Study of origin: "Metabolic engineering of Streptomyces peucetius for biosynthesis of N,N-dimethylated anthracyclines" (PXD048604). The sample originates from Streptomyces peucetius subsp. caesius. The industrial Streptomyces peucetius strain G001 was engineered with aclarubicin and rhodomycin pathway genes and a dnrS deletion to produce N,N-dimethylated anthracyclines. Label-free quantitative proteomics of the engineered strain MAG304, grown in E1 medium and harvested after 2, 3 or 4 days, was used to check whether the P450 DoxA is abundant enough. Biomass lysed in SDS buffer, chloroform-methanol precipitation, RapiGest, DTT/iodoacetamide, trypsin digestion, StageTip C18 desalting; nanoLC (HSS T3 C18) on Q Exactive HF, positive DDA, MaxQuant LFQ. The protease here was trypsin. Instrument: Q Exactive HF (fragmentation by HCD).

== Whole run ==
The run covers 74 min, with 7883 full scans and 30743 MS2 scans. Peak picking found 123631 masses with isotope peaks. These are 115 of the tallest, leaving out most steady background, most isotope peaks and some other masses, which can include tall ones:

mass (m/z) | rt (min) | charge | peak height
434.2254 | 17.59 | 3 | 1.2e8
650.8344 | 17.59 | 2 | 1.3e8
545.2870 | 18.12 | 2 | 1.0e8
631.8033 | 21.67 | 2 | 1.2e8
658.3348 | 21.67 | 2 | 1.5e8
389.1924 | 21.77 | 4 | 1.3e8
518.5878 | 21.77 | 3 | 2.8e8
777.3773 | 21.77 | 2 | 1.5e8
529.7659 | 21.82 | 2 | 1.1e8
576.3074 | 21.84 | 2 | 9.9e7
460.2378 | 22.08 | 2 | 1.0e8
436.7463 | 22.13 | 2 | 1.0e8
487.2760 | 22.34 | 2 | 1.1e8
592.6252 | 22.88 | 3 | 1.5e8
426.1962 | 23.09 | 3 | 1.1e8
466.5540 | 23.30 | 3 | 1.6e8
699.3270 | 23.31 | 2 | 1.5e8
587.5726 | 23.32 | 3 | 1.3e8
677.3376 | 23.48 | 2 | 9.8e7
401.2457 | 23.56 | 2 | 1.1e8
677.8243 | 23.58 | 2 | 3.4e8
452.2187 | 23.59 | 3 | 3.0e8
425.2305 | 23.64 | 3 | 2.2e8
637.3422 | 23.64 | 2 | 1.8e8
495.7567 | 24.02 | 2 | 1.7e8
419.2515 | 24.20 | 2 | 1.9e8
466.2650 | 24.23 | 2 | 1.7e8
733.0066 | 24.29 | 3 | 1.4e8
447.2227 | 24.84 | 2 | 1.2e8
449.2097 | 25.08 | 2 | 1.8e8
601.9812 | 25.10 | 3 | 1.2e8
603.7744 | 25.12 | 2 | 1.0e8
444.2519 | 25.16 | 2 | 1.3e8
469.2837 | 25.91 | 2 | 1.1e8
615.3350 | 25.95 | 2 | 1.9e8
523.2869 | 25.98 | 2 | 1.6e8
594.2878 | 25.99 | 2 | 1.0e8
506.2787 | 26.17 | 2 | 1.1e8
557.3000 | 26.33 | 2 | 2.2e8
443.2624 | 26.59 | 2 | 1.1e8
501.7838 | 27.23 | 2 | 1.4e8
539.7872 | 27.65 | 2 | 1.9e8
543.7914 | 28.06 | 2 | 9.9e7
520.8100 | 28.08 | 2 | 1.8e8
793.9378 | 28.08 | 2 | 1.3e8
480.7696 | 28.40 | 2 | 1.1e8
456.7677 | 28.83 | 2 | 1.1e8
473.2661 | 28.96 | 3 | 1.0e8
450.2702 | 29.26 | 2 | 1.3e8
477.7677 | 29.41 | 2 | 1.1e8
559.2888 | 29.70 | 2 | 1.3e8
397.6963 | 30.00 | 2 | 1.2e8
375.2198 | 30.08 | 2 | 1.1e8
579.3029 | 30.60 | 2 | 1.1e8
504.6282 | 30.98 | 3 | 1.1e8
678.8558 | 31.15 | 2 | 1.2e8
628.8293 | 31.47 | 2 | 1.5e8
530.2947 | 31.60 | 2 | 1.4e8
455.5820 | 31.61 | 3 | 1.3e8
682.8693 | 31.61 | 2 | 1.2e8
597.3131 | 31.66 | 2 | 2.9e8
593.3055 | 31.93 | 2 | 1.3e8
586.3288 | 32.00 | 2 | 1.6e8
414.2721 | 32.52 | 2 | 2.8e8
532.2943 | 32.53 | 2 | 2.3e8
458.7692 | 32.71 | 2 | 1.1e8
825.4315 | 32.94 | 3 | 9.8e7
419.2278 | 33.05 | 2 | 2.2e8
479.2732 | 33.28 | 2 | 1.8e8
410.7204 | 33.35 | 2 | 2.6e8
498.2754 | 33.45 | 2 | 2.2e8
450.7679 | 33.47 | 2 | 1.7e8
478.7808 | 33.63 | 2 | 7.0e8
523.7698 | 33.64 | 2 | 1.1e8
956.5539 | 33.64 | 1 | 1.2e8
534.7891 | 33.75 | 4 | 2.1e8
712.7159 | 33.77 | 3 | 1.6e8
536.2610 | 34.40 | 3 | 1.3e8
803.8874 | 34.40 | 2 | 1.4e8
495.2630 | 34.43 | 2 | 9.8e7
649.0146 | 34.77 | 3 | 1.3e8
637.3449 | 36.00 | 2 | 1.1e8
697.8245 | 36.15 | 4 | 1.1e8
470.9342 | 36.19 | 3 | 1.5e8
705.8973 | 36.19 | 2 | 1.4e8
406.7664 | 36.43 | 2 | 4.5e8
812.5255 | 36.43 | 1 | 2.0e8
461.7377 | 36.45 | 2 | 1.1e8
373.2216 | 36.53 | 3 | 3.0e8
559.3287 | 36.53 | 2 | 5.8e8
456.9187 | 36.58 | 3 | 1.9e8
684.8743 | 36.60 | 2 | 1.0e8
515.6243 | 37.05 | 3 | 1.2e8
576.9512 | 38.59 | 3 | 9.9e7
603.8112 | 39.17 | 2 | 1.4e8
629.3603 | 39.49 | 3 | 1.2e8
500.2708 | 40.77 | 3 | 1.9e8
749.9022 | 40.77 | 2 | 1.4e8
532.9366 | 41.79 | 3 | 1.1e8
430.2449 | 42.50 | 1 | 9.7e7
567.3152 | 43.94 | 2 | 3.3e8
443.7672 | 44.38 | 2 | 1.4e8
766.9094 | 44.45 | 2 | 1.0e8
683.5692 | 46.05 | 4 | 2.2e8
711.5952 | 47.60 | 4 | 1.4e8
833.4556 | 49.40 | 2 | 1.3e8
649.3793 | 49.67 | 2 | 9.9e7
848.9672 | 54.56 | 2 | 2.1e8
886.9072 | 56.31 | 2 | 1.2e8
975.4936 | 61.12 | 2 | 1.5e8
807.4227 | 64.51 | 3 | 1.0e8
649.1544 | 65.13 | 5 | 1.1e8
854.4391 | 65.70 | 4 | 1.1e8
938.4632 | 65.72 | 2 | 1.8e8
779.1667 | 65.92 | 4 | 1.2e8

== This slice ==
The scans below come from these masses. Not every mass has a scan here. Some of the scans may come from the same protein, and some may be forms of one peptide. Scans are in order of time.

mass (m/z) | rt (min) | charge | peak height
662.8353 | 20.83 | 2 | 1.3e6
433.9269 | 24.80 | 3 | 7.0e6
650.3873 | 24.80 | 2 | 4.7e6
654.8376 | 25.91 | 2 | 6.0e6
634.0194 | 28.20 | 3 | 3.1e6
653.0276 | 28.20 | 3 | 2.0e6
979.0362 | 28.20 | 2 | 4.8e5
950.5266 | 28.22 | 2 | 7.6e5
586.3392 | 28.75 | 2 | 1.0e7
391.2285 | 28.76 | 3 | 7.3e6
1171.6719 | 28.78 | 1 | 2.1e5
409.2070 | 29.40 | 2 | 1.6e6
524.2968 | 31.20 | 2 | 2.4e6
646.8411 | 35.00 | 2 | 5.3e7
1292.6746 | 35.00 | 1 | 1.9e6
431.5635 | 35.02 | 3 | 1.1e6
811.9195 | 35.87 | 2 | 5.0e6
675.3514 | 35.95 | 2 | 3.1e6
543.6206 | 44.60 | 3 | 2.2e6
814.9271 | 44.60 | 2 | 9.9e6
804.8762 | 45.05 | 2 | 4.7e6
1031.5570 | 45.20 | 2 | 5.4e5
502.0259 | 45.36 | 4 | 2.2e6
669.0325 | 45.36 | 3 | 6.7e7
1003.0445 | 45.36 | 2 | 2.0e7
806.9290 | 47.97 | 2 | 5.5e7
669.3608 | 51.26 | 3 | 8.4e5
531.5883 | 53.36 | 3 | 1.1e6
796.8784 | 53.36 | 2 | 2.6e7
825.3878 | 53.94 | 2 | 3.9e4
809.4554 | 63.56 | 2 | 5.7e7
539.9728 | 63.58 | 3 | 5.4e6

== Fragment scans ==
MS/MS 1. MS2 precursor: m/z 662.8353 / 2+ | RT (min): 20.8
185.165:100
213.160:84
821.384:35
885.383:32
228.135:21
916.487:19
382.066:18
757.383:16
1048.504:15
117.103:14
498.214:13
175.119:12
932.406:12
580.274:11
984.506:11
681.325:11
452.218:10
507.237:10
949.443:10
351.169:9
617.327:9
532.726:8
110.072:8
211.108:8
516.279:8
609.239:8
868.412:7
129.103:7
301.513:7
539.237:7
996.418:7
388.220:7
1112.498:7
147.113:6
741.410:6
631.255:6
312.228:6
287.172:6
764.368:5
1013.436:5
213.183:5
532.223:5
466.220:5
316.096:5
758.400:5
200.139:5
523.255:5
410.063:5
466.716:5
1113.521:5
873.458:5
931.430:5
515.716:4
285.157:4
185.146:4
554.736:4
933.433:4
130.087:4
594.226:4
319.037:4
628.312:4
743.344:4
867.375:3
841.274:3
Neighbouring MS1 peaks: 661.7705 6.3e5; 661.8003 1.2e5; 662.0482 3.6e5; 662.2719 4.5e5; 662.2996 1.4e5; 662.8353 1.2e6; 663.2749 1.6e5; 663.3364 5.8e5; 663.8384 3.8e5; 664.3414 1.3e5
Call: VIVQGM(+15.99)TGATGM(+15.99)K (0.99)
Protein: Succinate--CoA ligase [ADP-forming] subunit alpha (sucD, A0ABY6IDA1)
Identified fragments:
m/z 147.113: y1 +K
m/z 351.169: y3 +GM(+15.99)
m/z 452.218: y4 +T
m/z 523.255: y5 +A
m/z 580.274: y6 +G
m/z 681.325: y7 +T
m/z 885.383: y9 +GM(+15.99)
m/z 1013.436: y10 +Q
m/z 1112.498: y11 +V
m/z 213.160: b2 +VI
m/z 312.228: b3 +V
m/z 873.458: b9
m/z 129.103: y1-H2O
m/z 130.087: y1-NH3
m/z 287.172: y3-CH4SO
m/z 388.220: y4-CH4SO
m/z 516.279: y6-CH4SO
m/z 617.327: y7-CH4SO
m/z 821.384: y9-CH4SO
m/z 867.375: y9-H2O
m/z 949.443: y10-CH4SO
m/z 996.418: y10-NH3
m/z 498.214: y10-H2O 2+
m/z 1048.504: y11-CH4SO
m/z 185.165: a2
m/z 200.139: int(VQ-CO)
m/z 228.135: int(VQ)
m/z 285.157: int(VQG)

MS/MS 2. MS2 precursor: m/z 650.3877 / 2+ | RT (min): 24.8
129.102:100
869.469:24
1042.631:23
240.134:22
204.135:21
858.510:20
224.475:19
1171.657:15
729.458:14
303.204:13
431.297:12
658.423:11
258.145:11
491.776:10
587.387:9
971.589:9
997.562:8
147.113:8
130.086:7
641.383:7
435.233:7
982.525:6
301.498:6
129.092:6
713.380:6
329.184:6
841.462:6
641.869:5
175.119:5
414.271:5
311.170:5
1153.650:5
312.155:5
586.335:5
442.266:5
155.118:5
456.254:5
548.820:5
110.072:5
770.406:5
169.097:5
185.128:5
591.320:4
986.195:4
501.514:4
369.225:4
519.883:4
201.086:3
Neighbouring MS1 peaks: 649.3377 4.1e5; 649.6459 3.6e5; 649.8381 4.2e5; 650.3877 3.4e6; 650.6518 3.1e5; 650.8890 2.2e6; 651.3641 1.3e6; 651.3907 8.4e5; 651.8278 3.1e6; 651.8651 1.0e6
Call: KEALEAAGVKVGK (0.99)
Protein: Succinate--CoA ligase [ADP-forming] subunit alpha (sucD, A0ABY6IDA1)
Identified fragments:
m/z 147.113: y1 +K
m/z 204.135: y2 +G
m/z 303.204: y3 +V
m/z 431.297: y4 +K
m/z 587.387: y6 +GV
m/z 658.423: y7 +A
m/z 729.458: y8 +A
m/z 858.510: y9 +E
m/z 971.589: y10 +L
m/z 1042.631: y11 +A
m/z 1171.657: y12 +E
m/z 586.335: y12 2+
m/z 258.145: b2 +KE
m/z 329.184: b3 +A
m/z 442.266: b4 +L
m/z 713.380: b7 +EAA
m/z 770.406: b8 +G
m/z 869.469: b9 +V
m/z 435.233: b9 2+
m/z 997.562: b10 +K
m/z 548.820: b11 2+ +V
m/z 1153.650: b12 +G
m/z 129.102: y1-H2O
m/z 130.086: y1-NH3
m/z 414.271: y4-NH3
m/z 841.462: y9-NH3
m/z 240.134: b2-H2O
m/z 311.170: b3-H2O
m/z 312.155: b3-NH3
m/z 641.383: precursor-H2O 2+
m/z 641.869: precursor-NH3 2+
m/z 185.128: int(AL)
m/z 201.086: int(EA)

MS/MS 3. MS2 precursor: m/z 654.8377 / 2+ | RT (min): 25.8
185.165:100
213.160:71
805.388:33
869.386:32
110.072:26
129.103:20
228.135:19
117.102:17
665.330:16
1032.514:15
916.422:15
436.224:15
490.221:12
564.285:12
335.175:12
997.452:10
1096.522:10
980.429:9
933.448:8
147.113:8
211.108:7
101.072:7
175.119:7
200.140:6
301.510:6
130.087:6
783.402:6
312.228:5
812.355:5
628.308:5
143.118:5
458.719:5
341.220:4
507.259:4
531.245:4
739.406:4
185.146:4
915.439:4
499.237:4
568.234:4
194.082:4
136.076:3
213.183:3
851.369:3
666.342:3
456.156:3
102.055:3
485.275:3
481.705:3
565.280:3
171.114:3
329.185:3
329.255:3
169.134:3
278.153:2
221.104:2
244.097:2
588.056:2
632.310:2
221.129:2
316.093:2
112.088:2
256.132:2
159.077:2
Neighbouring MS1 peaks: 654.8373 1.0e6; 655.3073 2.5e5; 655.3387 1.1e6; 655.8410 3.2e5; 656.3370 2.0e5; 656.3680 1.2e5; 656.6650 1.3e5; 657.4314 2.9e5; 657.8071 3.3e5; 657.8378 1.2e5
Against scan 1, the neutral mass is about 16.00 Da lighter. The peaks in common include that scan's b2, b3 and y1. Shifted by that mass: that scan's y3 to 335.175, y4 to 436.224, y5 to 507.259, y6 to 564.285, y7 to 665.330.
Call: VIVQGM(+15.99)TGATGMK (0.99)
Protein: Succinate--CoA ligase [ADP-forming] subunit alpha (sucD, A0ABY6IDA1)
Identified fragments:
m/z 147.113: y1 +K
m/z 278.153: y2 +M
m/z 335.175: y3 +G
m/z 436.224: y4 +T
m/z 507.259: y5 +A
m/z 564.285: y6 +G
m/z 665.330: y7 +T
m/z 812.355: y8 +M(+15.99)
m/z 869.386: y9 +G
m/z 997.452: y10 +Q
m/z 1096.522: y11 +V
m/z 213.160: b2 +VI
m/z 312.228: b3 +V
m/z 129.103: y1-H2O
m/z 130.087: y1-NH3
m/z 805.388: y9-CH4SO
m/z 851.369: y9-H2O
m/z 933.448: y10-CH4SO
m/z 980.429: y10-NH3
m/z 490.221: y10-H2O 2+
m/z 1032.514: y11-CH4SO
m/z 185.165: a2
m/z 159.077: int(TG)
m/z 200.140: int(VQ-CO)
m/z 228.135: int(VQ)
m/z 341.220: int(IVQ)
m/z 101.072: imm Q

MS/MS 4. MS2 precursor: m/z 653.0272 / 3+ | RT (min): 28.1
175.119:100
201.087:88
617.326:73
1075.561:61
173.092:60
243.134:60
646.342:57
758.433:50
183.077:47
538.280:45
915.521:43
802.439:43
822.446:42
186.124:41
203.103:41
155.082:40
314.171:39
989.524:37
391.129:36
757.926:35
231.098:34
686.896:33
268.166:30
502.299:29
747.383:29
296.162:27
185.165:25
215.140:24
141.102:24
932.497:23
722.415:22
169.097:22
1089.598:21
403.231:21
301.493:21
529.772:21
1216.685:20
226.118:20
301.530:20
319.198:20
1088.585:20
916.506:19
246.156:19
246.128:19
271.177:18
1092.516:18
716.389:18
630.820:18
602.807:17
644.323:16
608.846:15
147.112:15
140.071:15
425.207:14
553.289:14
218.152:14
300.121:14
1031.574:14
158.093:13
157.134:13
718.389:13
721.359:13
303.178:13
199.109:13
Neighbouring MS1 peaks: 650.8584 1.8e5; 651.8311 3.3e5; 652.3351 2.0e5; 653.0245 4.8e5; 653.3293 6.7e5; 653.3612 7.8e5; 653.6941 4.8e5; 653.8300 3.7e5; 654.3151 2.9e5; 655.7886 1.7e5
Call: EALEAAGVKVGK(+57.02)TPTETAK (0.85); alternatively other (0.15)
Protein: Succinate--CoA ligase [ADP-forming] subunit alpha (sucD, A0ABY6IDA1)
Identified fragments:
m/z 147.112: y1 +K
m/z 218.152: y2 +A
m/z 319.198: y3 +T
m/z 646.342: y6 +PTE
m/z 747.383: y7 +T
m/z 932.497: y8 +K(+57.02)
m/z 989.524: y9 +G
m/z 1088.585: y10 +V
m/z 1216.685: y11 +K
m/z 608.846: y11 2+
m/z 686.896: y13 2+ +GV
m/z 722.415: y14 2+ +A
m/z 757.926: y15 2+ +A
m/z 822.446: y16 2+ +E
m/z 201.087: b2 +EA
m/z 314.171: b3 +L
m/z 183.077: b2-H2O
m/z 296.162: b3-H2O
m/z 425.207: b4-H2O
m/z 173.092: a2
m/z 758.433: y15 2+ M+1
m/z 1089.598: y10 M+1

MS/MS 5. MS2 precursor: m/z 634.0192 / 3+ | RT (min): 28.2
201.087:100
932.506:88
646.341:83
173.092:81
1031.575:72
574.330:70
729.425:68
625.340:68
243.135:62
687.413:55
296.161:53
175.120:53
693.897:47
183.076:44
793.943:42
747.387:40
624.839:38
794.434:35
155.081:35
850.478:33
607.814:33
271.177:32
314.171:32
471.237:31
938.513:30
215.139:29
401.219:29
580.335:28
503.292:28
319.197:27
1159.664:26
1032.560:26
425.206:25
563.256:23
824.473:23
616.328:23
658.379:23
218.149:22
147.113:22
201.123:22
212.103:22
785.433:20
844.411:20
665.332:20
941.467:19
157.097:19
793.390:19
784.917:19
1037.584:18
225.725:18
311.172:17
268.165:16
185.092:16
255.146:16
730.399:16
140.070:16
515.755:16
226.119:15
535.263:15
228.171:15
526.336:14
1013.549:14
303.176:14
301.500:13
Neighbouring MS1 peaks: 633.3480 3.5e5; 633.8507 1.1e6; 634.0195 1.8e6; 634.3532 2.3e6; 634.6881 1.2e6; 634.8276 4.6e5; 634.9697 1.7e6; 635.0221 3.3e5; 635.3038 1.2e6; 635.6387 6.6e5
Against scan 4, the neutral mass is about 57.02 Da lighter. The peaks in common include that scan's b2, b3, y1, y2, y3, y6 and y7. Moved by the same mass, divided by the ion's charge: scan 4's y9 to 932.506, y10 to 1031.575, y11 to 1159.664, y11 2+ to 580.335, y13 2+ to 658.379.
Call: EALEAAGVKVGKTPTETAK (0.99)
Protein: Succinate--CoA ligase [ADP-forming] subunit alpha (sucD, A0ABY6IDA1)
Identified fragments:
m/z 147.113: y1 +K
m/z 218.149: y2 +A
m/z 319.197: y3 +T
m/z 646.341: y6 +PTE
m/z 747.387: y7 +T
m/z 932.506: y9 +GK
m/z 1031.575: y10 +V
m/z 1159.664: y11 +K
m/z 580.335: y11 2+
m/z 658.379: y13 2+ +GV
m/z 693.897: y14 2+ +A
m/z 729.425: y15 2+ +A
m/z 793.943: y16 2+ +E
m/z 850.478: y17 2+ +L
m/z 201.087: b2 +EA
m/z 314.171: b3 +L
m/z 201.123: y2-NH3
m/z 1013.549: y10-H2O
m/z 785.433: y16-NH3 2+
m/z 183.076: b2-H2O
m/z 296.161: b3-H2O
m/z 425.206: b4-H2O
m/z 173.092: a2
m/z 157.097: int(GV)
m/z 215.139: int(LE-CO)
m/z 228.171: int(VK)
m/z 243.135: int(LE)

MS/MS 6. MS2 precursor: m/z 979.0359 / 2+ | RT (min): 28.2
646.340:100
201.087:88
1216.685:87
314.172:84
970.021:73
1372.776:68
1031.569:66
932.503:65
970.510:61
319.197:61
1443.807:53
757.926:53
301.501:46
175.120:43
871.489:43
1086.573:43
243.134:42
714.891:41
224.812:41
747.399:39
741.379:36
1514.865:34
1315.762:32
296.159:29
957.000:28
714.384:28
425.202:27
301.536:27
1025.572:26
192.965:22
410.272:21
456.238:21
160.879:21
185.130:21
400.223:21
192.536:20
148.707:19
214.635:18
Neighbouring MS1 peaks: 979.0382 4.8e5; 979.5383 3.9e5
Same neutral mass as scan 4, at another charge and at about the same time. A modification may sit on another residue here, which would move the fragments between the two sites. Recurring here: scan 4's b2, b3, y3, y6, y7, y11 and y15 2+.
Call: EALEAAGVK(+57.02)VGKTPTETAK (0.75); alternatively other (0.25)
Protein: Succinate--CoA ligase [ADP-forming] subunit alpha (sucD, A0ABY6IDA1), if the peptide is right
Identified fragments:
m/z 319.197: y3 +TAK
m/z 646.340: y6 +PTE
m/z 747.399: y7 +T
m/z 932.503: y9 +GK
m/z 1031.569: y10 +V
m/z 1216.685: y11 +K(+57.02)
m/z 1315.762: y12 +V
m/z 1372.776: y13 +G
m/z 1443.807: y14 +A
m/z 1514.865: y15 +A
m/z 757.926: y15 2+
m/z 201.087: b2 +EA
m/z 314.172: b3 +L
m/z 741.379: b8
m/z 1025.572: b10 +K(+57.02)V
m/z 296.159: b3-H2O
m/z 425.202: b4-H2O
m/z 970.021: precursor-H2O 2+
m/z 970.510: precursor-NH3 2+
m/z 185.130: int(AL)
m/z 243.134: int(LE)

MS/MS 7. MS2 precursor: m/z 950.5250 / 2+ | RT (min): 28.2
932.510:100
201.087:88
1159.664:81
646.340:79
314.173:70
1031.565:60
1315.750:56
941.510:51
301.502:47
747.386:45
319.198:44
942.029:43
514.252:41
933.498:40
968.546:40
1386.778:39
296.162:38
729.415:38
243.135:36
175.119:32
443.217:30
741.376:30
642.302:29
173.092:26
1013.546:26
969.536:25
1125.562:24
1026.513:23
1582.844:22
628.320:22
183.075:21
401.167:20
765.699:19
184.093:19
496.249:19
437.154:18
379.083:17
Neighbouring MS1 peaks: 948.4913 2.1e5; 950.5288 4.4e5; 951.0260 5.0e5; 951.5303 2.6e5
Same neutral mass as scan 5, at another charge and at about the same time. Shared peaks include that scan's b3, y3, y6, y7, y9, y10, y11 and y15 2+.
Call: EALEAAGVKVGKTPTETAK (0.99)
Protein: Succinate--CoA ligase [ADP-forming] subunit alpha (sucD, A0ABY6IDA1)
Identified fragments:
m/z 319.198: y3 +TAK
m/z 646.340: y6 +PTE
m/z 747.386: y7 +T
m/z 932.510: y9 +GK
m/z 1031.565: y10 +V
m/z 1159.664: y11 +K
m/z 1315.750: y13 +GV
m/z 1386.778: y14 +A
m/z 729.415: y15 2+ +A
m/z 201.087: b2 +EA
m/z 314.173: b3 +L
m/z 443.217: b4 +E
m/z 514.252: b5 +A
m/z 642.302: b7 +AG
m/z 741.376: b8 +V
m/z 968.546: b10 +KV
m/z 628.320: y6-H2O
m/z 1013.546: y10-H2O
m/z 183.075: b2-H2O
m/z 296.162: b3-H2O
m/z 496.249: b5-H2O
m/z 173.092: a2
m/z 941.510: precursor-H2O 2+
m/z 243.135: int(LE)

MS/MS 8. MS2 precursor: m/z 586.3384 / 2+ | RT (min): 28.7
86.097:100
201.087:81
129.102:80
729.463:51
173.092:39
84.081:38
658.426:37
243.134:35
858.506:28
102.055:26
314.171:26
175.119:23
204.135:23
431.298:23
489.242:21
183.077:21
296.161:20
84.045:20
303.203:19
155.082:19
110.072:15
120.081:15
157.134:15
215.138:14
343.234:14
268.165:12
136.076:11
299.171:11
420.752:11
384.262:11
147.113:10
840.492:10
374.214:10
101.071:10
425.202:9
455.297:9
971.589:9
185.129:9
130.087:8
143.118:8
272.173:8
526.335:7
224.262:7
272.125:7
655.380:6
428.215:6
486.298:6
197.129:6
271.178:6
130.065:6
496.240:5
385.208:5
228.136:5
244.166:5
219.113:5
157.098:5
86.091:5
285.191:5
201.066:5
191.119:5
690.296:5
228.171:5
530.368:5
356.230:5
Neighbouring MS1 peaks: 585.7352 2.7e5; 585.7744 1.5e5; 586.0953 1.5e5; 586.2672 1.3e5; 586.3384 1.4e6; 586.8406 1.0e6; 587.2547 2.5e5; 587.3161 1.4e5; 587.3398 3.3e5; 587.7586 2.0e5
Against scan 2, this peptide measures about 128.10 Da lighter. Recurring here: that scan's y1, y2, y3, y4, y7, y8, y9 and y10. Shifted by that mass: scan 2's b3 to 201.087 (b2 here), b4 to 314.171 (b3 here).
Call: EALEAAGVKVGK (0.99)
Protein: Succinate--CoA ligase [ADP-forming] subunit alpha (sucD, A0ABY6IDA1)
Identified fragments:
m/z 147.113: y1 +K
m/z 204.135: y2 +G
m/z 303.203: y3 +V
m/z 431.298: y4 +K
m/z 530.368: y5 +V
m/z 658.426: y7 +AG
m/z 729.463: y8 +A
m/z 858.506: y9 +E
m/z 971.589: y10 +L
m/z 486.298: y10 2+
m/z 201.087: b2 +EA
m/z 314.171: b3 +L
m/z 129.102: y1-H2O
m/z 130.087: y1-NH3
m/z 285.191: y3-H2O
m/z 840.492: y9-H2O
m/z 420.752: y9-H2O 2+
m/z 183.077: b2-H2O
m/z 296.161: b3-H2O
m/z 425.202: b4-H2O
m/z 496.240: b5-H2O
m/z 102.055: a1
m/z 173.092: a2
m/z 157.098: int(GV)
m/z 157.134: int(AL-CO)
m/z 185.129: int(AL)
m/z 215.138: int(LE-CO)
m/z 228.136: int(AGV)
m/z 228.171: int(VK)
m/z 243.134: int(LE)
m/z 272.125: int(EAA)
m/z 299.171: int(AAGV)
m/z 356.230: int(AGVK)
m/z 384.262: int(GVKV)
m/z 385.208: int(ALEA)
m/z 84.045: imm E-H2O
m/z 84.081: imm K-NH3
m/z 86.097: imm L/I

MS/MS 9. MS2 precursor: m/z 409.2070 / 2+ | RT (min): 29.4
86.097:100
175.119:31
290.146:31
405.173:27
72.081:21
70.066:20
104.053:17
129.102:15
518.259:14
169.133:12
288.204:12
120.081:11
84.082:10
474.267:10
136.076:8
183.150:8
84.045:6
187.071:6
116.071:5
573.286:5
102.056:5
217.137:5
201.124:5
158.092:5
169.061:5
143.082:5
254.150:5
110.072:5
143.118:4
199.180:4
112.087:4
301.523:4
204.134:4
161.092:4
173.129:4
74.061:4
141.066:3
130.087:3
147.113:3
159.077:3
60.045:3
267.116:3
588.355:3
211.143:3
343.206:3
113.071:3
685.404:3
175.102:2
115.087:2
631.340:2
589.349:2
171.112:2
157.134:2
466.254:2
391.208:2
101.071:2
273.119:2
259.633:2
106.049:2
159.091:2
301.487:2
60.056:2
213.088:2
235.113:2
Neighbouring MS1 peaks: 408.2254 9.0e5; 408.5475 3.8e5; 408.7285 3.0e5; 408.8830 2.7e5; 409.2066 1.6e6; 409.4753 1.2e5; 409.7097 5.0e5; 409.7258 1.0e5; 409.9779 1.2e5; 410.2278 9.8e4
Call: EGLLDDR (0.85); alternatively other (0.15)
Protein: DJ-1/PfpI family protein (OGH68_19795, A0ABY6IC98)
Identified fragments:
m/z 175.119: y1 +R
m/z 290.146: y2 +D
m/z 405.173: y3 +D
m/z 518.259: y4 +L
m/z 259.633: y4 2+
m/z 631.340: y5 +L
m/z 187.071: b2 +EG
m/z 158.092: y1-NH3
m/z 273.119: y2-NH3
m/z 169.061: b2-H2O
m/z 102.056: a1
m/z 159.077: a2
m/z 143.118: int(GL-CO)
m/z 171.112: int(GL)
m/z 84.045: imm E-H2O
m/z 86.097: imm L/I
m/z 112.087: imm R-NH3

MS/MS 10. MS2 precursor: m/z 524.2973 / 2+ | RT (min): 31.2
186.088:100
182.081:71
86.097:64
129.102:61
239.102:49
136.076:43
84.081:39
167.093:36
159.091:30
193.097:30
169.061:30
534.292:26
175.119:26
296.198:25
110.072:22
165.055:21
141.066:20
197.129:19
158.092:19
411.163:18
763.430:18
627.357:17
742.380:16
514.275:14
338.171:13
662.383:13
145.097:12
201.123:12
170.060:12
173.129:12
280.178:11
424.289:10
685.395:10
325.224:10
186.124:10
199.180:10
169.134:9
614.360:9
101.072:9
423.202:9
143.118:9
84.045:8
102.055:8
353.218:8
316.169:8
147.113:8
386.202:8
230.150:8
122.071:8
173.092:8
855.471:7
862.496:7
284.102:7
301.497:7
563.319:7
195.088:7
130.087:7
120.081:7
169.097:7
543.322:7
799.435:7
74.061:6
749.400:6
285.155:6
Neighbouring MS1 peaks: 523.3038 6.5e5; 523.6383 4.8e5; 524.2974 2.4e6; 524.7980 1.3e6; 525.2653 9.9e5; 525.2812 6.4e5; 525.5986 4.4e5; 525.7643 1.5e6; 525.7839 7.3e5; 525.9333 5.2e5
Call: ANVTKPVVGY (0.99)
Protein: Succinate--CoA ligase [ADP-forming] subunit alpha (sucD, A0ABY6IDA1)
Identified fragments:
m/z 182.081: y1 +Y
m/z 239.102: y2 +G
m/z 338.171: y3 +V
m/z 534.292: y5 +PV
m/z 662.383: y6 +K
m/z 763.430: y7 +T
m/z 862.496: y8 +V
m/z 186.088: b2 +AN
m/z 285.155: b3 +V
m/z 386.202: b4 +T
m/z 169.061: b2-NH3
m/z 158.092: a2
m/z 296.198: int(PVV)
m/z 325.224: int(KPV)
m/z 353.218: int(PVVG)
m/z 424.289: int(KPVV)
m/z 74.061: imm T
m/z 84.081: imm K-NH3
m/z 136.076: imm Y

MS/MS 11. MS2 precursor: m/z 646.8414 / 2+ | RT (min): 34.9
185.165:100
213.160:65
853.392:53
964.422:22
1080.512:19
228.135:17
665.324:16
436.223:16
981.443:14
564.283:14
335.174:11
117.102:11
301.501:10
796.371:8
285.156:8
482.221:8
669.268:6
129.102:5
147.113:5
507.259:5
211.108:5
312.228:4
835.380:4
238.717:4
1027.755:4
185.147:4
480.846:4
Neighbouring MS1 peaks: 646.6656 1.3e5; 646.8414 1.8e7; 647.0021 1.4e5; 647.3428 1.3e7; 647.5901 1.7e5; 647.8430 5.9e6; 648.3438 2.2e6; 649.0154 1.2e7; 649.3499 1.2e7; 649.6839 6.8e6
Relative to scan 3, the neutral mass is about 15.99 Da lighter. Shared peaks include that scan's b2, b3, y1, y3, y4, y5, y6 and y7. Moved by the same mass: that scan's y8 to 796.371, y9 to 853.392, y10 to 981.443, y11 to 1080.512.
Call: VIVQGMTGATGMK (0.99)
Protein: Succinate--CoA ligase [ADP-forming] subunit alpha (sucD, A0ABY6IDA1)
Identified fragments:
m/z 147.113: y1 +K
m/z 335.174: y3 +GM
m/z 436.223: y4 +T
m/z 507.259: y5 +A
m/z 564.283: y6 +G
m/z 665.324: y7 +T
m/z 796.371: y8 +M
m/z 853.392: y9 +G
m/z 981.443: y10 +Q
m/z 1080.512: y11 +V
m/z 213.160: b2 +VI
m/z 312.228: b3 +V
m/z 129.102: y1-H2O
m/z 835.380: y9-H2O
m/z 964.422: y10-NH3
m/z 482.221: y10-H2O 2+
m/z 185.165: a2
m/z 228.135: int(VQ)
m/z 285.156: int(VQG)

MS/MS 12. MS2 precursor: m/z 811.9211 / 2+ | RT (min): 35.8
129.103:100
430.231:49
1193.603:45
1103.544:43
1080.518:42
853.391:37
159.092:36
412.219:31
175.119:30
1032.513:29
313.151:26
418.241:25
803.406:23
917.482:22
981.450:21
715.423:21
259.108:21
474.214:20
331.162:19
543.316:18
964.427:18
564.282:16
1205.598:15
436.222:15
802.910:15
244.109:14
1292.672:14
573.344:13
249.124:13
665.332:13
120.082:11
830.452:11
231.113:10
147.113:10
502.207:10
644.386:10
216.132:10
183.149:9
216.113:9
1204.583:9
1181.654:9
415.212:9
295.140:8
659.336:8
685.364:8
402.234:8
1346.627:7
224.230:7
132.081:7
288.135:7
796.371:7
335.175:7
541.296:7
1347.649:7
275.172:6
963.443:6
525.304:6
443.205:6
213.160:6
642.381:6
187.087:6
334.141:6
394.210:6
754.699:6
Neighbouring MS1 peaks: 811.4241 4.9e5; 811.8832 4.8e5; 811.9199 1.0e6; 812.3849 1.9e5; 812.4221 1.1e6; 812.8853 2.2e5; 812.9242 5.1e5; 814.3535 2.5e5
Relative to scan 11, this peptide measures about 330.16 Da heavier. Recurring here: that scan's y3, y4, y6, y7, y8, y9, y10 and y11. Moved by the same mass: scan 11's b2 to 543.316 (b5 here), b3 to 642.381 (b6 here).
Call: DSKVIVQGMTGATGMK (0.99)
Protein: Succinate--CoA ligase [ADP-forming] subunit alpha (sucD, A0ABY6IDA1)
Identified fragments:
m/z 147.113: y1 +K
m/z 335.175: y3 +GM
m/z 436.222: y4 +T
m/z 564.282: y6 +GA
m/z 665.332: y7 +T
m/z 796.371: y8 +M
m/z 853.391: y9 +G
m/z 981.450: y10 +Q
m/z 1080.518: y11 +V
m/z 1193.603: y12 +I
m/z 1292.672: y13 +V
m/z 331.162: b3 +DSK
m/z 430.231: b4 +V
m/z 543.316: b5 +I
m/z 642.381: b6 +V
m/z 129.103: y1-H2O
m/z 963.443: y10-H2O
m/z 964.427: y10-NH3
m/z 313.151: b3-H2O
m/z 412.219: b4-H2O
m/z 525.304: b5-H2O
m/z 402.234: a4
m/z 802.910: precursor-H2O 2+
m/z 803.406: precursor-NH3 2+
m/z 213.160: int(VI)

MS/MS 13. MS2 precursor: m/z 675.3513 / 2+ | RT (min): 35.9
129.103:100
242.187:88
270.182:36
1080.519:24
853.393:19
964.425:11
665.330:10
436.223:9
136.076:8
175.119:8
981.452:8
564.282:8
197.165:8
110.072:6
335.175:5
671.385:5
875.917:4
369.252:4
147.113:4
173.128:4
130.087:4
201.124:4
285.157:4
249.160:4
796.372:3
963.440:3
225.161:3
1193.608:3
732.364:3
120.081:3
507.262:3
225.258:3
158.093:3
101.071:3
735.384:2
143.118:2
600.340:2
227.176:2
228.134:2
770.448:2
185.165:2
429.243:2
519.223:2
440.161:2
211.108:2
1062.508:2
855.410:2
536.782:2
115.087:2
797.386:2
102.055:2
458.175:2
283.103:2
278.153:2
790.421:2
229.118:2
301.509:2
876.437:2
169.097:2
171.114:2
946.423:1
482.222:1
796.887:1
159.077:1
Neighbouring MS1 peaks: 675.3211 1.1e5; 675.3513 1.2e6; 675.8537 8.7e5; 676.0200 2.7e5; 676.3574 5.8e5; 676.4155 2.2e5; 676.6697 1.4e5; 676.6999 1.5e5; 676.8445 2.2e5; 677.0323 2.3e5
Compared with scan 11, this peptide measures about 57.02 Da heavier. Recurring here: scan 11's y4, y5, y6, y7, y8, y9, y10 and y11. Shifted by that mass: scan 11's b2 to 270.182, b3 to 369.252.
Call: (+57.02)-VIVQGMTGATGMK (0.80); alternatively other (0.20)
Protein: Succinate--CoA ligase [ADP-forming] subunit alpha (sucD, A0ABY6IDA1), if the peptide is right
Identified fragments:
m/z 147.113: y1 +K
m/z 278.153: y2 +M
m/z 335.175: y3 +G
m/z 436.223: y4 +T
m/z 507.262: y5 +A
m/z 564.282: y6 +G
m/z 665.330: y7 +T
m/z 796.372: y8 +M
m/z 853.393: y9 +G
m/z 981.452: y10 +Q
m/z 1080.519: y11 +V
m/z 1193.608: y12 +I
m/z 270.182: b2 +(+57.02)-VI
m/z 369.252: b3 +V
m/z 130.087: y1-NH3
m/z 963.440: y10-H2O
m/z 964.425: y10-NH3
m/z 482.222: y10-H2O 2+
m/z 1062.508: y11-H2O
m/z 129.103: a1
m/z 242.187: a2
m/z 159.077: int(TG)
m/z 228.134: int(VQ)
m/z 285.157: int(VQG)
m/z 101.071: imm Q

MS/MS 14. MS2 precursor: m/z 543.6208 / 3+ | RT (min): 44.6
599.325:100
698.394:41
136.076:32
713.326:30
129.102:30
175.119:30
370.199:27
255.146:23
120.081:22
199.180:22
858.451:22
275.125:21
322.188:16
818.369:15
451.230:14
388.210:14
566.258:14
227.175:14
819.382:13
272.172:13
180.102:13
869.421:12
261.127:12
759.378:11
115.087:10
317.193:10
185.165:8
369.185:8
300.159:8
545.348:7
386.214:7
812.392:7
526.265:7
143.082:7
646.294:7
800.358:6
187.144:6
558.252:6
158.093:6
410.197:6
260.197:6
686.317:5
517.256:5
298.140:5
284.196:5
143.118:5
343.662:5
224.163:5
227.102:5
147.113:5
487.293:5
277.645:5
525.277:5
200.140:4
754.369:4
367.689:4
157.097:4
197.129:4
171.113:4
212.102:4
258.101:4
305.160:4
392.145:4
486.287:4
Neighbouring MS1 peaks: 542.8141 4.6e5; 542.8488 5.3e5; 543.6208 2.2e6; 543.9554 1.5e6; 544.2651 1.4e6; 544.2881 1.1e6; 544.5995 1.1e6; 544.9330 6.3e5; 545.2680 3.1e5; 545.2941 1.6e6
Call: LM(+15.99)LGDGTNIVGGVNPR (0.90)
Protein: Succinate--CoA ligase [ADP-forming] subunit alpha (sucD, A0ABY6IDA1)
Identified fragments:
m/z 175.119: y1 +R
m/z 272.172: y2 +P
m/z 386.214: y3 +N
m/z 599.325: y6 +GGV
m/z 698.394: y7 +V
m/z 261.127: b2 +LM(+15.99)
m/z 818.369: b8
m/z 158.093: y1-NH3
m/z 255.146: y2-NH3
m/z 369.185: y3-NH3
m/z 525.277: y5-NH3
m/z 197.129: b2-CH4SO
m/z 686.317: b7-H2O
m/z 754.369: b8-CH4SO
m/z 800.358: b8-H2O
Further peaks fit a co-eluting peptide: HHLPNYGVFDEFR, charge 3, m/z 544.27; its peaks: b2 275.125, y2 322.188, b3 388.210, y3 451.230, y4 566.258, y5 713.326, y6 812.392

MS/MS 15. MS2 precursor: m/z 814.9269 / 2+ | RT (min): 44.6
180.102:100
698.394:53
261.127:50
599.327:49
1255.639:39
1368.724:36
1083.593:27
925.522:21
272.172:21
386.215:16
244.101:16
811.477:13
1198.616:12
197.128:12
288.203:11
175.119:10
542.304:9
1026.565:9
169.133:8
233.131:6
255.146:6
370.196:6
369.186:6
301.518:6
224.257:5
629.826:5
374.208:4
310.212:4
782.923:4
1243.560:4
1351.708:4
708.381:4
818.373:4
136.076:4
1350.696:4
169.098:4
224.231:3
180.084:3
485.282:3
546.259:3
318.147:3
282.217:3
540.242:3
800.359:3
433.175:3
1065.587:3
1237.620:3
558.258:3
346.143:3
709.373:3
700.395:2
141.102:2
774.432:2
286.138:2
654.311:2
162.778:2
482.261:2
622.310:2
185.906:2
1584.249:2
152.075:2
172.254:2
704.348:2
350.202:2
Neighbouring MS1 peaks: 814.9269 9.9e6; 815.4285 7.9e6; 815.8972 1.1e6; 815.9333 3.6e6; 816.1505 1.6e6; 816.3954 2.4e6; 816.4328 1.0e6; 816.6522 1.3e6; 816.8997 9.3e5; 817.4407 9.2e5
The same neutral mass as scan 14, in a different charge state and at about the same time. The peaks in common include scan 14's b2, b8, y1, y2, y3, y6 and y7.
Call: LM(+15.99)LGDGTNIVGGVNPR (0.99)
Protein: Succinate--CoA ligase [ADP-forming] subunit alpha (sucD, A0ABY6IDA1)
Identified fragments:
m/z 175.119: y1 +R
m/z 272.172: y2 +P
m/z 386.215: y3 +N
m/z 485.282: y4 +V
m/z 542.304: y5 +G
m/z 599.327: y6 +G
m/z 698.394: y7 +V
m/z 811.477: y8 +I
m/z 925.522: y9 +N
m/z 1026.565: y10 +T
m/z 1083.593: y11 +G
m/z 1198.616: y12 +D
m/z 1255.639: y13 +G
m/z 1368.724: y14 +L
m/z 261.127: b2 +LM(+15.99)
m/z 374.208: b3 +L
m/z 546.259: b5 +GD
m/z 818.373: b8 +GTN
m/z 255.146: y2-NH3
m/z 369.186: y3-NH3
m/z 1065.587: y11-H2O
m/z 1237.620: y13-H2O
m/z 1351.708: y14-NH3
m/z 197.128: b2-CH4SO
m/z 310.212: b3-CH4SO
m/z 482.261: b5-CH4SO
m/z 800.359: b8-H2O
m/z 233.131: a2
m/z 782.923: precursor-CH4SO 2+
m/z 286.138: int(LGD)
m/z 318.147: int(M(+15.99)LG)
m/z 433.175: int(M(+15.99)LGD)

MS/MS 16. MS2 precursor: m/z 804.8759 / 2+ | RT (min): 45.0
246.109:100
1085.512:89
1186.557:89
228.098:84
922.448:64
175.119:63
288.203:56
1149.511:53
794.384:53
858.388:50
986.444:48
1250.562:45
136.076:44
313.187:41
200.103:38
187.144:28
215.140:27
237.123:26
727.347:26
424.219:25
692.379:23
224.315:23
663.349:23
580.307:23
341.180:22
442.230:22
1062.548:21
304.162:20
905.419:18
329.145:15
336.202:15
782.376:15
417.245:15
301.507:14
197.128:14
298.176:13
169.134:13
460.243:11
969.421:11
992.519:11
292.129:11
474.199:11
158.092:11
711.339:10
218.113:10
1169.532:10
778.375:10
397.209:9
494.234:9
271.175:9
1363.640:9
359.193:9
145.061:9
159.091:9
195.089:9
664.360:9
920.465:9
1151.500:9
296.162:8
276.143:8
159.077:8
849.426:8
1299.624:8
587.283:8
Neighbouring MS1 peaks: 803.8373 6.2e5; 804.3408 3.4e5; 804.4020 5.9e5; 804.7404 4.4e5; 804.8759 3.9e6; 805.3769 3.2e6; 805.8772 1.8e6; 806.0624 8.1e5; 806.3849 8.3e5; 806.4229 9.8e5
Call: SGTLTYQMM(+15.99)YELR (0.95)
Protein: Succinate--CoA ligase [ADP-forming] subunit alpha (sucD, A0ABY6IDA1)
Identified fragments:
m/z 175.119: y1 +R
m/z 288.203: y2 +L
m/z 417.245: y3 +E
m/z 580.307: y4 +Y
m/z 727.347: y5 +M(+15.99)
m/z 858.388: y6 +M
m/z 986.444: y7 +Q
m/z 1149.511: y8 +Y
m/z 1250.562: y9 +T
m/z 1363.640: y10 +L
m/z 145.061: b2 +SG
m/z 246.109: b3 +T
m/z 359.193: b4 +L
m/z 460.243: b5 +T
m/z 158.092: y1-NH3
m/z 271.175: y2-NH3
m/z 663.349: y5-CH4SO
m/z 794.384: y6-CH4SO
m/z 922.448: y7-CH4SO
m/z 969.421: y7-NH3
m/z 1085.512: y8-CH4SO
m/z 1186.557: y9-CH4SO
m/z 228.098: b3-H2O
m/z 341.180: b4-H2O
m/z 442.230: b5-H2O
m/z 218.113: a3
m/z 159.077: int(GT)
m/z 187.144: int(TL-CO)
m/z 197.128: int(TL-H2O)
m/z 215.140: int(TL)
m/z 292.129: int(YQ)
m/z 136.076: imm Y

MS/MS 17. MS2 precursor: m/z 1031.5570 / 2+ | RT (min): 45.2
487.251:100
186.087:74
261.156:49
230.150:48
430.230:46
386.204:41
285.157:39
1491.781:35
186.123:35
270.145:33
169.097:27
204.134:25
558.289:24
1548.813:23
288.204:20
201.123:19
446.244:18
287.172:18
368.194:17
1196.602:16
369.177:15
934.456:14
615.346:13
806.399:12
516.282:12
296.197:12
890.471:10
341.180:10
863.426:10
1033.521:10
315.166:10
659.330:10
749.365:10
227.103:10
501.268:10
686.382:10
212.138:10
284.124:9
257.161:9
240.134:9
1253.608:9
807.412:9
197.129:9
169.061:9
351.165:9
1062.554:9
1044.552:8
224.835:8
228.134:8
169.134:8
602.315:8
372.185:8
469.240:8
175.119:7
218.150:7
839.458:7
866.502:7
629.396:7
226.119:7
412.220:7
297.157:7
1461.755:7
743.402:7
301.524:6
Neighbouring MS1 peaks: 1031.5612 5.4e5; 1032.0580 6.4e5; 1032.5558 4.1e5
Compared with scan 10, this peptide measures about 1014.52 Da heavier. Shared peaks include that scan's b2, b3 and b4. Shifted by that mass: that scan's y1 to 1196.602 (y11 here), y2 to 1253.608 (y12 here), y5 to 1548.813 (y15 here).
Call: ANVTKPVVGYVAGFTAPEGK(+57.02) (0.70); alternatively other (0.30)
Protein: Succinate--CoA ligase [ADP-forming] subunit alpha (sucD, A0ABY6IDA1), if the peptide is right
Identified fragments:
m/z 204.134: y1 +K(+57.02)
m/z 261.156: y2 +G
m/z 487.251: y4 +PE
m/z 558.289: y5 +A
m/z 659.330: y6 +T
m/z 806.399: y7 +F
m/z 863.426: y8 +G
m/z 934.456: y9 +A
m/z 1033.521: y10 +V
m/z 1196.602: y11 +Y
m/z 1253.608: y12 +G
m/z 1548.813: y15 +PVV
m/z 186.087: b2 +AN
m/z 285.157: b3 +V
m/z 386.204: b4 +T
m/z 866.502: b9
m/z 186.123: y1-H2O
m/z 372.185: y3-H2O
m/z 469.240: y4-H2O
m/z 169.061: b2-NH3
m/z 368.194: b4-H2O
m/z 369.177: b4-NH3
m/z 257.161: a3
m/z 169.097: int(AP)
m/z 169.134: int(PV-CO)
m/z 197.129: int(PV)
m/z 201.123: int(VT)
m/z 212.138: int(TK-H2O)
m/z 227.103: int(PE)
m/z 228.134: int(VAG)
m/z 230.150: int(TK)
m/z 270.145: int(TAP)
m/z 284.124: int(PEG)
m/z 296.197: int(PVV)
m/z 297.157: int(NVT-H2O)
m/z 315.166: int(NVT)
m/z 516.282: int(PVVGY)
m/z 615.346: int(PVVGYV)

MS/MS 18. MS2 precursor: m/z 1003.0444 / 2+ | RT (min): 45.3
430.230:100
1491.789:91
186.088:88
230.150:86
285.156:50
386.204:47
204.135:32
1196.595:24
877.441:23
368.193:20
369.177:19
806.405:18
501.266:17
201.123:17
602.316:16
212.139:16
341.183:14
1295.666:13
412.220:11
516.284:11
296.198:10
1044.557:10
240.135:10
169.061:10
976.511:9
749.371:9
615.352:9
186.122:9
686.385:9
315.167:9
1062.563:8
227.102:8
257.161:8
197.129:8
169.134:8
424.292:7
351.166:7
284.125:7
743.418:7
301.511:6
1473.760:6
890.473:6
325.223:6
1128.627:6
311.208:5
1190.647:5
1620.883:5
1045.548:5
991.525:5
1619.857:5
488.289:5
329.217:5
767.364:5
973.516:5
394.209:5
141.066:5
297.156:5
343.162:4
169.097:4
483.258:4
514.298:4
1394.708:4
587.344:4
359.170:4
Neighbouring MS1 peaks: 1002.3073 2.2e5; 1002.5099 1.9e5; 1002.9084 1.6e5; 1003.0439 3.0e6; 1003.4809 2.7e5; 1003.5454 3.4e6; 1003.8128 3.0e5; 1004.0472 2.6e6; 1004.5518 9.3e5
Compared with scan 10, the neutral mass is about 957.49 Da heavier. Shared peaks include scan 10's b2, b3 and b4. Moved by the same mass: scan 10's y2 to 1196.595 (y12 here), y3 to 1295.666 (y13 here), y5 to 1491.789 (y15 here).
Call: ANVTKPVVGYVAGFTAPEGK (0.99)
Protein: Succinate--CoA ligase [ADP-forming] subunit alpha (sucD, A0ABY6IDA1)
Identified fragments:
m/z 204.135: y2 +GK
m/z 430.230: y4 +PE
m/z 501.266: y5 +A
m/z 602.316: y6 +T
m/z 806.405: y8 +GF
m/z 877.441: y9 +A
m/z 976.511: y10 +V
m/z 1196.595: y12 +GY
m/z 1295.666: y13 +V
m/z 1491.789: y15 +PV
m/z 186.088: b2 +AN
m/z 285.156: b3 +V
m/z 386.204: b4 +T
m/z 514.298: b5 +K
m/z 186.122: y2-H2O
m/z 315.167: y3-H2O
m/z 412.220: y4-H2O
m/z 483.258: y5-H2O
m/z 169.061: b2-NH3
m/z 368.193: b4-H2O
m/z 369.177: b4-NH3
m/z 257.161: a3
m/z 169.097: int(AP)
m/z 169.134: int(PV-CO)
m/z 197.129: int(PV)
m/z 201.123: int(VT)
m/z 212.139: int(TK-H2O)
m/z 227.102: int(PE)
m/z 230.150: int(TK)
m/z 284.125: int(PEG)
m/z 296.198: int(PVV)
m/z 311.208: int(VTK-H2O)
m/z 325.223: int(KPV)
m/z 329.217: int(VTK)
m/z 424.292: int(KPVV)
m/z 516.284: int(PVVGY)
m/z 615.352: int(PVVGYV)

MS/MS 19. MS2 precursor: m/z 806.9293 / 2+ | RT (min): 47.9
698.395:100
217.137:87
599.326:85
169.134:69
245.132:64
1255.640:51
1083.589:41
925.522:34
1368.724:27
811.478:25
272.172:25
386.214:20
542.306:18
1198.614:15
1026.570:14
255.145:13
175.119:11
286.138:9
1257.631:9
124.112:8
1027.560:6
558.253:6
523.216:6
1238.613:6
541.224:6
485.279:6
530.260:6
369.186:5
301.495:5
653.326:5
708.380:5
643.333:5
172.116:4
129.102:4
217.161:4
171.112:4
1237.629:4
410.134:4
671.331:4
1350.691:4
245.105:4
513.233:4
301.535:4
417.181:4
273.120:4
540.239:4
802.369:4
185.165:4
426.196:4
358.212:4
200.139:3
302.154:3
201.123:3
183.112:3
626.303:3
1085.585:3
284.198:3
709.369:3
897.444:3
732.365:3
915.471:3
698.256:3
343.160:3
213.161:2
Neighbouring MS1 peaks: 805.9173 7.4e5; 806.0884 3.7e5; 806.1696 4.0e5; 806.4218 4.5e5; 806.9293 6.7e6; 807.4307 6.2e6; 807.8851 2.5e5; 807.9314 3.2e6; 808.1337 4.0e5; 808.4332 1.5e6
Compared with scan 15, this peptide measures about 16.00 Da lighter. Shared peaks include that scan's y7, y8, y9, y10, y11, y12, y13 and y14. Moved by the same mass: that scan's b2 to 245.132, b3 to 358.212, b5 to 530.260, b8 to 802.369.
Call: LMLGDGTNIVGGVNPR (0.99)
Protein: Succinate--CoA ligase [ADP-forming] subunit alpha (sucD, A0ABY6IDA1)
Identified fragments:
m/z 175.119: y1 +R
m/z 272.172: y2 +P
m/z 386.214: y3 +N
m/z 485.279: y4 +V
m/z 542.306: y5 +G
m/z 599.326: y6 +G
m/z 698.395: y7 +V
m/z 811.478: y8 +I
m/z 925.522: y9 +N
m/z 1026.570: y10 +T
m/z 1083.589: y11 +G
m/z 1198.614: y12 +D
m/z 1255.640: y13 +G
m/z 1368.724: y14 +L
m/z 245.132: b2 +LM
m/z 358.212: b3 +L
m/z 530.260: b5 +GD
m/z 802.369: b8 +GTN
m/z 255.145: y2-NH3
m/z 369.186: y3-NH3
m/z 1237.629: y13-H2O
m/z 1238.613: y13-NH3
m/z 897.444: b9-H2O
m/z 217.137: a2
m/z 171.112: int(LG)
m/z 185.165: int(IV-CO)
m/z 213.161: int(IV)
m/z 273.120: int(GTN)
m/z 286.138: int(LGD)
m/z 302.154: int(MLG)
m/z 343.160: int(LGDG)
m/z 417.181: int(MLGD)

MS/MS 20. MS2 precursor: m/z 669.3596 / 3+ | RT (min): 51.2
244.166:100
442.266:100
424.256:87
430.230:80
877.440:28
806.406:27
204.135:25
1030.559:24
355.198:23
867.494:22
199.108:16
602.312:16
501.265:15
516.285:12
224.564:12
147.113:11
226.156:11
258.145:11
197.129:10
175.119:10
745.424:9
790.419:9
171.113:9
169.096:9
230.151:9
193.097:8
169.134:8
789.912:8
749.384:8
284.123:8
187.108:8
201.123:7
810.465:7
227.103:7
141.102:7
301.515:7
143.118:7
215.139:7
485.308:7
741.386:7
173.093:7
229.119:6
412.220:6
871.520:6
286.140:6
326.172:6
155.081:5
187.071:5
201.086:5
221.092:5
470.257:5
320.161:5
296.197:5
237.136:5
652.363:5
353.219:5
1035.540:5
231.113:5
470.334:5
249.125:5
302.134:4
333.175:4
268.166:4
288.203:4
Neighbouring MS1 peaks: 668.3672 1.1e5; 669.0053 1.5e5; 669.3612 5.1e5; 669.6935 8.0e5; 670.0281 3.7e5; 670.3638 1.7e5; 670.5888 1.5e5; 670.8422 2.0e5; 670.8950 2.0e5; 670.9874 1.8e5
Compared with scan 18, the neutral mass is about 0.98 Da heavier. The peaks in common include scan 18's y2, y4, y5, y6, y8 and y9. Shifted by that mass: that scan's b2 to 187.071, b3 to 286.140.
Call: AN(+0.98)VTKPVVGYVAGFTAPEGK (0.98)
Protein: Succinate--CoA ligase [ADP-forming] subunit alpha (sucD, A0ABY6IDA1)
Identified fragments:
m/z 147.113: y1 +K
m/z 204.135: y2 +G
m/z 333.175: y3 +E
m/z 430.230: y4 +P
m/z 501.265: y5 +A
m/z 602.312: y6 +T
m/z 749.384: y7 +F
m/z 806.406: y8 +G
m/z 877.440: y9 +A
m/z 187.071: b2 +AN(+0.98)
m/z 286.140: b3 +V
m/z 258.145: b5 2+ +TK
m/z 810.465: b8 +PVV
m/z 867.494: b9 +G
m/z 1030.559: b10 +Y
m/z 187.108: y2-NH3
m/z 412.220: y4-H2O
m/z 284.123: int(PEG)
m/z 296.197: int(PVV)
m/z 320.161: int(VGY)
m/z 353.219: int(PVVG)
m/z 516.285: int(PVVGY)

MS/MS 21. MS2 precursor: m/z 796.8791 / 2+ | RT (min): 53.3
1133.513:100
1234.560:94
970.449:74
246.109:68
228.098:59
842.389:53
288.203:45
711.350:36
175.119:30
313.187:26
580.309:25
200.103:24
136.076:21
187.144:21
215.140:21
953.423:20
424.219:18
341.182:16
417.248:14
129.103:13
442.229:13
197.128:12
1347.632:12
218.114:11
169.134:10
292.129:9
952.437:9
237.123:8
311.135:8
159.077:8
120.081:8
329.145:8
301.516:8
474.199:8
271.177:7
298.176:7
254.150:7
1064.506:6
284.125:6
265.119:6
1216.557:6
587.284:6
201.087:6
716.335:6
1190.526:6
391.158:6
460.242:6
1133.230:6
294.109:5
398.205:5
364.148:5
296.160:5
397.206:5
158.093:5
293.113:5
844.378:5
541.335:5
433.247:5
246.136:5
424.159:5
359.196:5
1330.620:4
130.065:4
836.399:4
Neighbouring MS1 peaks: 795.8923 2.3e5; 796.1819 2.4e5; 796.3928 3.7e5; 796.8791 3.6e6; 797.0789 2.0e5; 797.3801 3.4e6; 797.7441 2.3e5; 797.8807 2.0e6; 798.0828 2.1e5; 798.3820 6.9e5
Relative to scan 16, the neutral mass is about 15.99 Da lighter. The peaks in common include that scan's b3, b4, b5, y1, y2, y3 and y4. Shifted by that mass: that scan's y5 to 711.350, y6 to 842.389, y7 to 970.449, y8 to 1133.513, y9 to 1234.560.
Call: SGTLTYQMMYELR (0.99)
Protein: Succinate--CoA ligase [ADP-forming] subunit alpha (sucD, A0ABY6IDA1)
Identified fragments:
m/z 175.119: y1 +R
m/z 288.203: y2 +L
m/z 417.248: y3 +E
m/z 580.309: y4 +Y
m/z 711.350: y5 +M
m/z 842.389: y6 +M
m/z 970.449: y7 +Q
m/z 1133.513: y8 +Y
m/z 1234.560: y9 +T
m/z 1347.632: y10 +L
m/z 246.109: b3 +SGT
m/z 359.196: b4 +L
m/z 460.242: b5 +T
m/z 158.093: y1-NH3
m/z 271.177: y2-NH3
m/z 952.437: y7-H2O
m/z 953.423: y7-NH3
m/z 1216.557: y9-H2O
m/z 1330.620: y10-NH3
m/z 716.335: y11-NH3 2+
m/z 228.098: b3-H2O
m/z 341.182: b4-H2O
m/z 442.229: b5-H2O
m/z 218.114: a3
m/z 159.077: int(GT)
m/z 187.144: int(TL-CO)
m/z 197.128: int(TL-H2O)
m/z 215.140: int(TL)
m/z 237.123: int(TY-CO)
m/z 265.119: int(TY)
m/z 292.129: int(YQ)
m/z 293.113: int(YE)
m/z 136.076: imm Y

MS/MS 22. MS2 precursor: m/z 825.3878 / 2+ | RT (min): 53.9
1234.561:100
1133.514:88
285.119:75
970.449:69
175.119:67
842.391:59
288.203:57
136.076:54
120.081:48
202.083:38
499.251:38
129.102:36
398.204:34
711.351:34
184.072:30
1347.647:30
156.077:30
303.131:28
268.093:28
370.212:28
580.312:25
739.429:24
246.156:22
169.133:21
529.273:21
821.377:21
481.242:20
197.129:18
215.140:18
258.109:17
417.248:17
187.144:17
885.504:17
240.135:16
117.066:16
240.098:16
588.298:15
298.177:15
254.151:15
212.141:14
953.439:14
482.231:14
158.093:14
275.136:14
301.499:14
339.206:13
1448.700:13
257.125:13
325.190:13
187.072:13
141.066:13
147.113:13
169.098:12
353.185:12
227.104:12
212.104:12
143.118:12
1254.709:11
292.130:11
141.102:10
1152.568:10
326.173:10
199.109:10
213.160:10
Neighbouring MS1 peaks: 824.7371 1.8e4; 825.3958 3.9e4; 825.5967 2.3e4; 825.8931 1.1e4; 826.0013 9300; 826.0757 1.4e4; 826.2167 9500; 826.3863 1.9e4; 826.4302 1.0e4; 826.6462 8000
Against scan 21, the neutral mass is about 57.02 Da heavier. Recurring here: scan 21's y3, y4, y5, y6, y7, y8, y9 and y10. Shifted by that mass: that scan's b3 to 303.131.
Call: (+57.02)-SGTLTYQMMYELR (0.70); alternatively other (0.30)
Protein: Succinate--CoA ligase [ADP-forming] subunit alpha (sucD, A0ABY6IDA1), if the peptide is right
Identified fragments:
m/z 175.119: y1 +R
m/z 288.203: y2 +L
m/z 417.248: y3 +E
m/z 580.312: y4 +Y
m/z 711.351: y5 +M
m/z 842.391: y6 +M
m/z 970.449: y7 +Q
m/z 1133.514: y8 +Y
m/z 1234.561: y9 +T
m/z 1347.647: y10 +L
m/z 1448.700: y11 +T
m/z 202.083: b2 +(+57.02)-SG
m/z 303.131: b3 +T
m/z 158.093: y1-NH3
m/z 184.072: b2-H2O
m/z 285.119: b3-H2O
m/z 398.204: b4-H2O
m/z 499.251: b5-H2O
m/z 117.066: a1
m/z 275.136: a3
m/z 187.144: int(TL-CO)
m/z 197.129: int(TL-H2O)
m/z 215.140: int(TL)
m/z 292.130: int(YQ)
m/z 136.076: imm Y

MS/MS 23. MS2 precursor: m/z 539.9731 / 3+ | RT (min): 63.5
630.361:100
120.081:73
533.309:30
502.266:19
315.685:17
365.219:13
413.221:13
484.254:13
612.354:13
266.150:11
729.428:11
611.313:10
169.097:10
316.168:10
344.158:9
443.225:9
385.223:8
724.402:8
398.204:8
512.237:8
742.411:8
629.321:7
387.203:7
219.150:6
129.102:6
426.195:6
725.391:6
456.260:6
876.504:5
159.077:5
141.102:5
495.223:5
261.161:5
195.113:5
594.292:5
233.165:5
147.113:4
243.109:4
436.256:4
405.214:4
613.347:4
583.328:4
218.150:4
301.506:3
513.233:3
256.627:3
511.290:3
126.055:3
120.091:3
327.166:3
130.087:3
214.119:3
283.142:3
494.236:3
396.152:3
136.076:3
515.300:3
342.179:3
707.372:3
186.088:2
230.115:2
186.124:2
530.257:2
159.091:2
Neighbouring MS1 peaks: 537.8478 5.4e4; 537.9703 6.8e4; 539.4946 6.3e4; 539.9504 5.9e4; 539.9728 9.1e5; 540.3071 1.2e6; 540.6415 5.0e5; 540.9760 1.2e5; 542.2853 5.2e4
Call: TGANVSVLFVPPAFAK (0.99)
Protein: Succinate--CoA ligase [ADP-forming] subunit alpha (sucD, A0ABY6IDA1)
Identified fragments:
m/z 147.113: y1 +K
m/z 218.150: y2 +A
m/z 365.219: y3 +F
m/z 436.256: y4 +A
m/z 533.309: y5 +P
m/z 630.361: y6 +P
m/z 315.685: y6 2+
m/z 729.428: y7 +V
m/z 876.504: y8 +F
m/z 159.077: b2 +TG
m/z 230.115: b3 +A
m/z 344.158: b4 +N
m/z 443.225: b5 +V
m/z 530.257: b6 +S
m/z 629.321: b7 +V
m/z 742.411: b8 +L
m/z 129.102: y1-H2O
m/z 130.087: y1-NH3
m/z 426.195: b5-NH3
m/z 513.233: b6-NH3
m/z 611.313: b7-H2O
m/z 724.402: b8-H2O
m/z 725.391: b8-NH3
m/z 502.266: a6
m/z 141.102: int(PA-CO)
m/z 169.097: int(PA)
m/z 186.088: int(AN)
m/z 186.124: int(NV-CO)
m/z 195.113: int(PP)
m/z 214.119: int(NV)
m/z 233.165: int(LF-CO)
m/z 243.109: int(GAN)
m/z 261.161: int(LF)
m/z 266.150: int(PPA)
m/z 316.168: int(PAF)
m/z 342.179: int(GANV)
m/z 387.203: int(PAFA)
m/z 413.221: int(PPAF)
m/z 484.254: int(PPAFA)
m/z 120.081: imm F

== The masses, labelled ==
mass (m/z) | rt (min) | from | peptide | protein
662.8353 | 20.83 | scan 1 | VIVQGM(+15.99)TGATGM(+15.99)K | sucD
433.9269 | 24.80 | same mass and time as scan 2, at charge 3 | KEALEAAGVKVGK | sucD
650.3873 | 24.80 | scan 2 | KEALEAAGVKVGK | sucD
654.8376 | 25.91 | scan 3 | VIVQGM(+15.99)TGATGMK | sucD
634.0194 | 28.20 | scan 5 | EALEAAGVKVGKTPTETAK | sucD
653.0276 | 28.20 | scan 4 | EALEAAGVKVGK(+57.02)TPTETAK | sucD
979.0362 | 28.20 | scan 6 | EALEAAGVK(+57.02)VGKTPTETAK (uncertain) | sucD, if the peptide is right
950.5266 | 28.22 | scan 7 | EALEAAGVKVGKTPTETAK | sucD
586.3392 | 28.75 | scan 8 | EALEAAGVKVGK | sucD
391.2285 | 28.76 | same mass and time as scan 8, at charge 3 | EALEAAGVKVGK | sucD
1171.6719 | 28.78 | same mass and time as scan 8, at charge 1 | EALEAAGVKVGK | sucD
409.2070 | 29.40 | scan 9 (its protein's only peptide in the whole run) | EGLLDDR | DJ-1/PfpI family protein (A0ABY6IC98) (rests on one peptide)
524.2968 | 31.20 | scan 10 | ANVTKPVVGY | sucD
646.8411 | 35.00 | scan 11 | VIVQGMTGATGMK | sucD
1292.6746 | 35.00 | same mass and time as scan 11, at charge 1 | VIVQGMTGATGMK | sucD
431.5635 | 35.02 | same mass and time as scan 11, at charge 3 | VIVQGMTGATGMK | sucD
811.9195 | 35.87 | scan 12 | DSKVIVQGMTGATGMK | sucD
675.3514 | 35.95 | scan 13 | (+57.02)-VIVQGMTGATGMK (uncertain) | sucD, if the peptide is right
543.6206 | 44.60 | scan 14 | LM(+15.99)LGDGTNIVGGVNPR | sucD
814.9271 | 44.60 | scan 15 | LM(+15.99)LGDGTNIVGGVNPR | sucD
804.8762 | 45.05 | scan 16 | SGTLTYQMM(+15.99)YELR | sucD
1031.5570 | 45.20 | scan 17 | ANVTKPVVGYVAGFTAPEGK(+57.02) (uncertain) | sucD, if the peptide is right
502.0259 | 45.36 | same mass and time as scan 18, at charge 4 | ANVTKPVVGYVAGFTAPEGK | sucD
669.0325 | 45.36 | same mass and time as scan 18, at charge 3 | ANVTKPVVGYVAGFTAPEGK | sucD
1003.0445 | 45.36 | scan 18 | ANVTKPVVGYVAGFTAPEGK | sucD
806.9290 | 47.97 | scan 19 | LMLGDGTNIVGGVNPR | sucD
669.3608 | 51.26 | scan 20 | AN(+0.98)VTKPVVGYVAGFTAPEGK | sucD
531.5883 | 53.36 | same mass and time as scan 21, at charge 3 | SGTLTYQMMYELR | sucD
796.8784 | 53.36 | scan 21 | SGTLTYQMMYELR | sucD
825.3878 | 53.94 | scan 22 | (+57.02)-SGTLTYQMMYELR (uncertain) | sucD, if the peptide is right
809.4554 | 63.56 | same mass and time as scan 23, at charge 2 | TGANVSVLFVPPAFAK | sucD
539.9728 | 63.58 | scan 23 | TGANVSVLFVPPAFAK | sucD

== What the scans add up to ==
- Scans 1, 2, 3, 4, 5, 7, 8, 10, 11, 12, 14, 15, 16, 18, 19, 20, 21 and 23: 10 peptides of Succinate--CoA ligase [ADP-forming] subunit alpha (sucD, A0ABY6IDA1). These scans cover residues 8-23, 27-42, 68-83, 160-172, 228-247 and 267-286 of its 294 residues. Scans 6, 13, 17 and 22 may belong here too.